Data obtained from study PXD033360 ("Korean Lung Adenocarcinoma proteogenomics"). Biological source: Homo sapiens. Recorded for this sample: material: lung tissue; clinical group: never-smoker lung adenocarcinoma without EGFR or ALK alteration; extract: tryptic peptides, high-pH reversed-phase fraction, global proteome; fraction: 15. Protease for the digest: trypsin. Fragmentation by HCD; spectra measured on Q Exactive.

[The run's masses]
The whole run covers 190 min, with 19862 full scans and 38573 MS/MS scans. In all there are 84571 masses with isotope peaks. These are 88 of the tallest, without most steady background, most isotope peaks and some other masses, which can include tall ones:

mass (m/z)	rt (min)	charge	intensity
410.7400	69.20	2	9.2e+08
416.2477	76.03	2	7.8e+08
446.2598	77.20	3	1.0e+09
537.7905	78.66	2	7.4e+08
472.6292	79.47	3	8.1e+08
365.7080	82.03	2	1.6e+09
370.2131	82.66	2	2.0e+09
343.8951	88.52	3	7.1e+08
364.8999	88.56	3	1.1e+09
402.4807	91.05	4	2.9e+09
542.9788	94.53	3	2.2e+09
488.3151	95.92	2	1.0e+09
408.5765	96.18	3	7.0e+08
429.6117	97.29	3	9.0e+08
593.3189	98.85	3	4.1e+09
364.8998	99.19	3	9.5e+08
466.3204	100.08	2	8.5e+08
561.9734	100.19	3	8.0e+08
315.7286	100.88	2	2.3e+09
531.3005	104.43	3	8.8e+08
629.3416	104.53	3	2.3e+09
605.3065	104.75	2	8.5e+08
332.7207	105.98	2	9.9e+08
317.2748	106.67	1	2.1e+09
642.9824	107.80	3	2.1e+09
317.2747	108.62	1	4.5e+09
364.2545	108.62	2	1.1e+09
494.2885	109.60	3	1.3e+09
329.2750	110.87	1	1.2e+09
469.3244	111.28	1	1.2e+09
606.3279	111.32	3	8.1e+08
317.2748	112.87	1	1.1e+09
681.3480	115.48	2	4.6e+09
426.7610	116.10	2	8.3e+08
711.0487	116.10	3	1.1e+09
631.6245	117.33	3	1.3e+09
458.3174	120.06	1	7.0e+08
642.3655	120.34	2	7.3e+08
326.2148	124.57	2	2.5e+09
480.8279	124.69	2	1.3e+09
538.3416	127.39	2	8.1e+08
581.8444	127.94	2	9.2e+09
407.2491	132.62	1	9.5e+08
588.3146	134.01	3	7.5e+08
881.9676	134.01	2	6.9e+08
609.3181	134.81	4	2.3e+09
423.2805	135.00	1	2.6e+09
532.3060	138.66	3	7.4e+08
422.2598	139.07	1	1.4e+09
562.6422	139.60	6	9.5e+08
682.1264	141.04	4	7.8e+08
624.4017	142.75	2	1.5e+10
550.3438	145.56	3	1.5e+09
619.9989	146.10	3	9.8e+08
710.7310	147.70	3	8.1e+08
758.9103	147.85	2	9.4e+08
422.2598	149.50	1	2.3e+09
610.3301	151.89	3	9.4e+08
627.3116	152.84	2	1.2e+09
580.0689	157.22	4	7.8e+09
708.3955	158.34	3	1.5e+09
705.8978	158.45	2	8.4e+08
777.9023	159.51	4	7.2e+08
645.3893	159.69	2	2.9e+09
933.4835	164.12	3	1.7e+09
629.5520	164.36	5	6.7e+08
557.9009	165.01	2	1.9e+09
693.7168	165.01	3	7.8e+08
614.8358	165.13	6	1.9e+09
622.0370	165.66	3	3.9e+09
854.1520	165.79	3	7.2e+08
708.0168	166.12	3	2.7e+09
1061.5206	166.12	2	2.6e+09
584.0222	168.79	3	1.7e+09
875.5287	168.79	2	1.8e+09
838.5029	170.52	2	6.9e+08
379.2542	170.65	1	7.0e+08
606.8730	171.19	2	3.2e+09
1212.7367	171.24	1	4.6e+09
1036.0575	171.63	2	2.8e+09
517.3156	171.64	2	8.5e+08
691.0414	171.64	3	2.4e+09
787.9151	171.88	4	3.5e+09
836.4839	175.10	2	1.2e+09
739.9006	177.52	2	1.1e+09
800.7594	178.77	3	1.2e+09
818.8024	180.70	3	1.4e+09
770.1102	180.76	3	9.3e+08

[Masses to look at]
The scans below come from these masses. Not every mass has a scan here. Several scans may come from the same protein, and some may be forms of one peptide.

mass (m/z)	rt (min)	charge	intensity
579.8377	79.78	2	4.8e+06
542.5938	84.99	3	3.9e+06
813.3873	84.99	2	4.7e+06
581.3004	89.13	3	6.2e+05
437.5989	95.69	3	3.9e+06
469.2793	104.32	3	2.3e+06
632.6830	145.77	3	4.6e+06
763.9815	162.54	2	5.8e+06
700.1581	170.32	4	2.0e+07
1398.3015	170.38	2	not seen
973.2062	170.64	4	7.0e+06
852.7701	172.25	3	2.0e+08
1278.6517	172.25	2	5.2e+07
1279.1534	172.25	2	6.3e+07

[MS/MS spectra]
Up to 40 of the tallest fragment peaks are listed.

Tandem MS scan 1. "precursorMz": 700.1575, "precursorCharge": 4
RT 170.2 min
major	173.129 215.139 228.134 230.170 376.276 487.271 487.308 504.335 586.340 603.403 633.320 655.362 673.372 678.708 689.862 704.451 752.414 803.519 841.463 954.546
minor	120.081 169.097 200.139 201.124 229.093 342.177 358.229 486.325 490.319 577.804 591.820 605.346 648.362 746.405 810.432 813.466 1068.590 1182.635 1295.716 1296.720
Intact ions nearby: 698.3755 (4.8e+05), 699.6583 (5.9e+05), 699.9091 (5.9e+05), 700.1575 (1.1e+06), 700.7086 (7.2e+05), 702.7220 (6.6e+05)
Sequence: [TMT6plex]-QEVSPALNNLQQTLNIVTVQK[TMT6plex] as its M+2 isotope
Confidence in the match: confident
Competing matches: -
From: Laminin subunit alpha-3 (LAMA3, Q16787)
Fragment annotation: [(169.10, "internal PA"), (173.13, "internal VT-CO"), (200.14, "internal LN-CO"), (201.12, "internal VT"), (215.14, "internal TL"), (228.13, "internal LN"), (229.09, "internal NN"), (230.17, "cleaved tag"), (342.18, "internal LNN"), (358.23, "b_1"), (376.28, "y_1"), (486.33, "y_2-H2O"), (487.27, "b_2"), (487.31, "y_2-NH3"), (504.34, "y_2"), (586.34, "b_3"), (603.40, "y_3"), (655.36, "b_4-H2O"), (673.37, "b_4"), (704.45, "y_4"), (752.41, "b_5-H2O"), (803.52, "y_5"), (813.47, "a_6"), (841.46, "b_6"), (954.55, "b_7"), (1068.59, "b_8"), (1182.64, "b_9"), (1295.72, "b_10"), (1296.72, "b_10 13C")]

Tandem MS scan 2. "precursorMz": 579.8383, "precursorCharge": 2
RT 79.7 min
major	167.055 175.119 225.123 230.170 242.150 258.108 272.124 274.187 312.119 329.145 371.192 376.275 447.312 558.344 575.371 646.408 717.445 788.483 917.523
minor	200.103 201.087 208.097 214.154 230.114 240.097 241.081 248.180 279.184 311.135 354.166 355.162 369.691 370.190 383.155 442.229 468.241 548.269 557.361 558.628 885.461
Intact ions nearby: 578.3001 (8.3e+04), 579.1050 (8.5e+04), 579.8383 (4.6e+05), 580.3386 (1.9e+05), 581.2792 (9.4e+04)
Sequence: LQEAAAQAK[TMT6plex]
Confidence in the match: confident
Competing matches: -
From: Laminin subunit alpha-3 (LAMA3, Q16787)
Fragment annotation: [(200.10, "internal AQ"), (201.09, "internal EA"), (214.15, "a_2"), (225.12, "b_2-NH3"), (230.11, "internal QE-CO"), (230.17, "cleaved tag"), (240.10, "internal QE-H2O"), (242.15, "b_2"), (258.11, "internal QE"), (272.12, "internal EAA"), (311.14, "internal QEA-H2O"), (329.15, "internal QEA"), (354.17, "b_3-NH3"), (371.19, "b_3"), (376.28, "y_1"), (442.23, "b_4"), (447.31, "y_2"), (557.36, "y_3-H2O"), (558.34, "y_3-NH3"), (575.37, "y_3"), (646.41, "y_4"), (717.45, "y_5"), (788.48, "y_6"), (917.52, "y_7")]

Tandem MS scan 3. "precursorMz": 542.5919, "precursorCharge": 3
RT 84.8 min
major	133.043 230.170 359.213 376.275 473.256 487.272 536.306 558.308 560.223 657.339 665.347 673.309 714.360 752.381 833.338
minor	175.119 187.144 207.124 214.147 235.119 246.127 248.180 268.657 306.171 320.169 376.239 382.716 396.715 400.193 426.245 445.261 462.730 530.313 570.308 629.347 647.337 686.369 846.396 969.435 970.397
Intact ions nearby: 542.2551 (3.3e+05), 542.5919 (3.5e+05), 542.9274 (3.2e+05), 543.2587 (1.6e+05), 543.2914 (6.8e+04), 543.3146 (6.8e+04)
Sequence: [TMT6plex]-ENPSGC[Carbamidomethyl]SEC[Carbamidomethyl]K[TMT6plex]
Confidence in the match: confident
Competing matches: -
From: Laminin subunit alpha-3 (LAMA3, Q16787)
Fragment annotation: [(133.04, "C(cam) immonium"), (230.17, "cleaved tag"), (268.66, "y_2²⁺"), (359.21, "b_1"), (376.28, "y_1"), (445.26, "a_2"), (473.26, "b_2"), (536.31, "y_2"), (570.31, "b_3"), (629.35, "a_4"), (647.34, "y_3-H2O"), (657.34, "b_4"), (665.35, "y_3"), (686.37, "a_5"), (714.36, "b_5"), (752.38, "y_4"), (969.44, "y_6")]

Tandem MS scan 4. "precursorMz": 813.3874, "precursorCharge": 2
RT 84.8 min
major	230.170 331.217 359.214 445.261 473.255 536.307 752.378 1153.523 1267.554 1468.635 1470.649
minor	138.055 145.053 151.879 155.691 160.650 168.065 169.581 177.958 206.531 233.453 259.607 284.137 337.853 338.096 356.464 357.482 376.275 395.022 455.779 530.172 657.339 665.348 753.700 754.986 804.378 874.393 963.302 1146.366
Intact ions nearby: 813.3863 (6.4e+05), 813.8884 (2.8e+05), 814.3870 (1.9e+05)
The same neutral mass as scan 3, in a different charge state and at about the same time. Recurring here: scan 3's b_1, b_2, b_4, y_1, y_2, y_3 and y_4.
Sequence: [TMT6plex]-ENPSGC[Carbamidomethyl]SEC[Carbamidomethyl]K[TMT6plex]
Confidence in the match: confident
Competing matches: -
From: Laminin subunit alpha-3 (LAMA3, Q16787)
Fragment annotation: [(230.17, "cleaved tag"), (331.22, "a_1"), (359.21, "b_1"), (376.28, "y_1"), (445.26, "a_2"), (473.26, "b_2"), (536.31, "y_2"), (657.34, "b_4"), (665.35, "y_3"), (752.38, "y_4"), (804.38, "prec-H2O²⁺"), (874.39, "b_6"), (1153.52, "y_8"), (1267.55, "y_9")]

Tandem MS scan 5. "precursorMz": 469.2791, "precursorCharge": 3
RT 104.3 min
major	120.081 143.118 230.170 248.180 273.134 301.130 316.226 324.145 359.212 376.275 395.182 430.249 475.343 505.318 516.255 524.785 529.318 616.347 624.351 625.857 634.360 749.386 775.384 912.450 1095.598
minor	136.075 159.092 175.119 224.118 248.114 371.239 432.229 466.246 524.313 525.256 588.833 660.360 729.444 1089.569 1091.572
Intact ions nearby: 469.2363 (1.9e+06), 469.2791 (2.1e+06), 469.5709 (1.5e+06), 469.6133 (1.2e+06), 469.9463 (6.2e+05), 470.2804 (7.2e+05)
Sequence: [TMT6plex]-EAVMDRVK[TMT6plex]
Confidence in the match: confident
Competing matches: -
From: Laminin subunit alpha-3 (LAMA3, Q16787)
Fragment annotation: [(230.17, "cleaved tag"), (316.23, "y_3²⁺"), (359.21, "b_1"), (376.28, "y_1"), (430.25, "b_2"), (466.25, "b_6²⁺"), (475.34, "y_2"), (524.31, "y_7²⁺"), (529.32, "b_3"), (660.36, "b_4"), (729.44, "y_4-NH3"), (775.38, "b_5")]

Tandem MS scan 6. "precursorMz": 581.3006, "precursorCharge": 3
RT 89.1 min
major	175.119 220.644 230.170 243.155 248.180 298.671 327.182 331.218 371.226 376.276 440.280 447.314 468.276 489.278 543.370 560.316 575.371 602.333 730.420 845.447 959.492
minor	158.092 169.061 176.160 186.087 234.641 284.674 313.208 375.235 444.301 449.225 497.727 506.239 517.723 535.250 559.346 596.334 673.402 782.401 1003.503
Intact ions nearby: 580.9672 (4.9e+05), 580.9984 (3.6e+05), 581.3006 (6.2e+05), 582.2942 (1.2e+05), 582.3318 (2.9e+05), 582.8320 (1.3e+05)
Sequence: [TMT6plex]-THQGENN[Deamidated]GLANSIR as its M+1 isotope
Confidence in the match: probable
Competing matches: -
From: Laminin subunit alpha-3 (LAMA3, Q16787)
Fragment annotation: [(158.09, "y_1-NH3"), (175.12, "y_1"), (186.09, "internal QG"), (230.17, "cleaved tag"), (234.64, "b_2²⁺"), (298.67, "b_3²⁺"), (327.18, "b_4²⁺"), (331.22, "b_1"), (375.24, "y_3"), (440.28, "a_2"), (468.28, "b_2"), (489.28, "y_4"), (497.73, "b_7-NH3²⁺"), (506.24, "b_7²⁺"), (560.32, "y_5"), (596.33, "b_3"), (673.40, "y_6"), (730.42, "y_7"), (782.40, "b_5"), (845.45, "y_8"), (959.49, "y_9")]

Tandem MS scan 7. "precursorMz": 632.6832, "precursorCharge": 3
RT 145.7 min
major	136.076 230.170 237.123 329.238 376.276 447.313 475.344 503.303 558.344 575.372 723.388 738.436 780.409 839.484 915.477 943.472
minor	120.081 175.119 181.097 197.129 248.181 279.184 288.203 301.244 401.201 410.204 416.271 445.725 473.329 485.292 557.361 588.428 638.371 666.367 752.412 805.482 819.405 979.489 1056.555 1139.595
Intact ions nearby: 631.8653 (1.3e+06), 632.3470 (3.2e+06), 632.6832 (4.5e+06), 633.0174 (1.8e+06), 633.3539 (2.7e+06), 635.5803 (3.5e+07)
Sequence: [TMT6plex]-VSSYGGYLTYQAK[TMT6plex] as its M+1 isotope
Confidence in the match: confident
Competing matches: -
From: Laminin subunit alpha-3 (LAMA3, Q16787)
Fragment annotation: [(136.08, "Y immonium"), (230.17, "cleaved tag"), (301.24, "a_1"), (329.24, "b_1"), (376.28, "y_1"), (416.27, "b_2"), (447.31, "y_2"), (485.29, "b_3-H2O"), (503.30, "b_3"), (557.36, "y_3-H2O"), (558.34, "y_3-NH3"), (575.37, "y_3"), (638.37, "a_4"), (666.37, "b_4"), (723.39, "b_5"), (738.44, "y_4"), (752.41, "a_6"), (780.41, "b_6"), (839.48, "y_5"), (915.48, "a_7"), (943.47, "b_7"), (1056.56, "b_8"), (1139.60, "b_9-H2O")]

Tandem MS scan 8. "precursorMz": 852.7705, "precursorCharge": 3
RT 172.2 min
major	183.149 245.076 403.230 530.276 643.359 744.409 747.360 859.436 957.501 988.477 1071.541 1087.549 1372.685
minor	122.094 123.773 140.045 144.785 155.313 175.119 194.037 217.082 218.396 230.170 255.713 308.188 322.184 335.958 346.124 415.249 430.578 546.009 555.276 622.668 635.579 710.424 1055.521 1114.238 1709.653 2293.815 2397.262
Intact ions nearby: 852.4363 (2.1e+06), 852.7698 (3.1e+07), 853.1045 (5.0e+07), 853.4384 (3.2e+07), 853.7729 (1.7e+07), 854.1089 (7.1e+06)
Sequence: [TMT6plex]-ANDITDEVLDGLNPIQTDVER
Confidence in the match: confident
Competing matches: -
From: Laminin subunit alpha-3 (LAMA3, Q16787)
Fragment annotation: [(175.12, "y_1"), (217.08, "internal TD"), (230.17, "cleaved tag"), (245.08, "internal DE"), (346.12, "internal TDE"), (403.23, "y_3"), (415.25, "b_2"), (530.28, "b_3"), (555.28, "internal PIQTD"), (643.36, "b_4"), (744.41, "b_5"), (747.36, "y_6"), (859.44, "b_6"), (957.50, "y_8"), (988.48, "b_7"), (1071.54, "y_9"), (1087.55, "b_8"), (1372.69, "b_11")]

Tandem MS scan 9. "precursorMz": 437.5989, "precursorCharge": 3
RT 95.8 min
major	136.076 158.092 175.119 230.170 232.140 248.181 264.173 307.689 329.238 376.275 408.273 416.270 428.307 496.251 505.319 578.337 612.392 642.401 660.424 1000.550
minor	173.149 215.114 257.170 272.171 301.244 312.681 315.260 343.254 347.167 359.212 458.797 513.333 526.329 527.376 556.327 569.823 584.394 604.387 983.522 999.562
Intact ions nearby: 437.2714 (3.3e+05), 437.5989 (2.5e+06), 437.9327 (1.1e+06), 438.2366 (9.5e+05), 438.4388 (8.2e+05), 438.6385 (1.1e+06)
Sequence: [TMT6plex]-IK[TMT6plex]DTYGR
Confidence in the match: confident
Competing matches: -
From: Laminin subunit alpha-3 (LAMA3, Q16787)
Fragment annotation: [(136.08, "Y immonium"), (158.09, "y_1-NH3"), (175.12, "y_1"), (215.11, "y_2-NH3"), (230.17, "cleaved tag"), (232.14, "y_2"), (315.26, "a_1"), (343.25, "b_1"), (408.27, "b_3²⁺"), (458.80, "b_4²⁺"), (496.25, "y_4")]

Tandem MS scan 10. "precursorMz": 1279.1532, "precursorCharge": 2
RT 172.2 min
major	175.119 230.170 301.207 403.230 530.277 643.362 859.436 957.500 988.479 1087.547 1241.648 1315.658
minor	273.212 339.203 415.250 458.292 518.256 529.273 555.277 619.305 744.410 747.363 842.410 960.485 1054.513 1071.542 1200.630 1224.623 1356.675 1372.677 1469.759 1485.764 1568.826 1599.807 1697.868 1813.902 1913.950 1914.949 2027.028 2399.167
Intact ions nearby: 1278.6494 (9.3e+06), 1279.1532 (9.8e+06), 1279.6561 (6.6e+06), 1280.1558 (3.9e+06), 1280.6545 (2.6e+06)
Sequence: [TMT6plex]-ANDITDEVLDGLNPIQTDVER as its M+1 isotope
Confidence in the match: confident
Competing matches: -
From: Laminin subunit alpha-3 (LAMA3, Q16787)
Fragment annotation: [(175.12, "y_1"), (230.17, "cleaved tag"), (273.21, "a_1"), (301.21, "b_1"), (339.20, "internal PIQ"), (403.23, "y_3"), (415.25, "b_2"), (518.26, "y_4"), (530.28, "b_3"), (555.28, "internal PIQTD"), (619.31, "y_5"), (643.36, "b_4"), (744.41, "b_5"), (747.36, "y_6"), (842.41, "b_6-NH3"), (859.44, "b_6"), (957.50, "y_8"), (960.49, "a_7"), (988.48, "b_7"), (1054.51, "y_9-NH3"), (1071.54, "y_9"), (1087.55, "b_8"), (1200.63, "b_9"), (1224.62, "y_11-NH3"), (1241.65, "y_11"), (1315.66, "b_10"), (1356.68, "y_12"), (1372.68, "b_11"), (1469.76, "y_13"), (1485.76, "b_12"), (1568.83, "y_14"), (1599.81, "b_13"), (1697.87, "y_15"), (1913.95, "y_17"), (1914.95, "y_17 13C"), (2027.03, "y_18")]

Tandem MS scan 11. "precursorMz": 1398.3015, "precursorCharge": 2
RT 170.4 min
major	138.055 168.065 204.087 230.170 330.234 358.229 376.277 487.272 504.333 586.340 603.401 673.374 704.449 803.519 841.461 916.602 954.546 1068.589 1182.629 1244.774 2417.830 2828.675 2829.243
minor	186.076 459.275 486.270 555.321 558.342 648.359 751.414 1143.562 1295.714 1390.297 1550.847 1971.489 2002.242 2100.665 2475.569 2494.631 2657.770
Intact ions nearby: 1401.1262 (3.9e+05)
Sequence: [TMT6plex]-QEVSPALNNLQQTLNIVTVQK[TMT6plex]
Confidence in the match: confident
Competing matches: -
From: Laminin subunit alpha-3 (LAMA3, Q16787)
Fragment annotation: [(230.17, "cleaved tag"), (330.23, "a_1"), (358.23, "b_1"), (376.28, "y_1"), (459.28, "a_2"), (487.27, "b_2"), (504.33, "y_2"), (558.34, "a_3"), (586.34, "b_3"), (603.40, "y_3"), (673.37, "b_4"), (704.45, "y_4"), (803.52, "y_5"), (841.46, "b_6"), (916.60, "y_6"), (954.55, "b_7"), (1068.59, "b_8"), (1182.63, "b_9"), (1244.77, "y_9"), (1295.71, "b_10")]

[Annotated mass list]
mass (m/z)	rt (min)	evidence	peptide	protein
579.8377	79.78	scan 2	LQEAAAQAK[TMT6plex]	LAMA3
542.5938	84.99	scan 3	[TMT6plex]-ENPSGC[Carbamidomethyl]SEC[Carbamidomethyl]K[TMT6plex]	LAMA3
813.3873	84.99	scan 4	[TMT6plex]-ENPSGC[Carbamidomethyl]SEC[Carbamidomethyl]K[TMT6plex]	LAMA3
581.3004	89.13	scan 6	[TMT6plex]-THQGENN[Deamidated]GLANSIR as its M+1 isotope	LAMA3
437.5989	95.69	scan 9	[TMT6plex]-IK[TMT6plex]DTYGR	LAMA3
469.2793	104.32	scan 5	[TMT6plex]-EAVMDRVK[TMT6plex]	LAMA3
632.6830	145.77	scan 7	[TMT6plex]-VSSYGGYLTYQAK[TMT6plex] as its M+1 isotope	LAMA3
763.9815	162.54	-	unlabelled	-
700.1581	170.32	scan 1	[TMT6plex]-QEVSPALNNLQQTLNIVTVQK[TMT6plex] as its M+2 isotope	LAMA3
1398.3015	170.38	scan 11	[TMT6plex]-QEVSPALNNLQQTLNIVTVQK[TMT6plex]	LAMA3
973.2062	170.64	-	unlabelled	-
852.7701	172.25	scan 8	[TMT6plex]-ANDITDEVLDGLNPIQTDVER	LAMA3
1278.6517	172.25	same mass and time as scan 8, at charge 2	[TMT6plex]-ANDITDEVLDGLNPIQTDVER	LAMA3
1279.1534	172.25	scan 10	[TMT6plex]-ANDITDEVLDGLNPIQTDVER as its M+1 isotope	LAMA3

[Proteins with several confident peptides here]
- Scans 1, 2, 3, 4, 5, 6, 7, 8, 9, 10 and 11: 8 peptides of Laminin subunit alpha-3 (LAMA3, Q16787). These scans cover residues 623-632, 1529-1541, 2012-2025, 2042-2050, 2239-2259, 2295-2322 and 2484-2491 of its 3333 residues.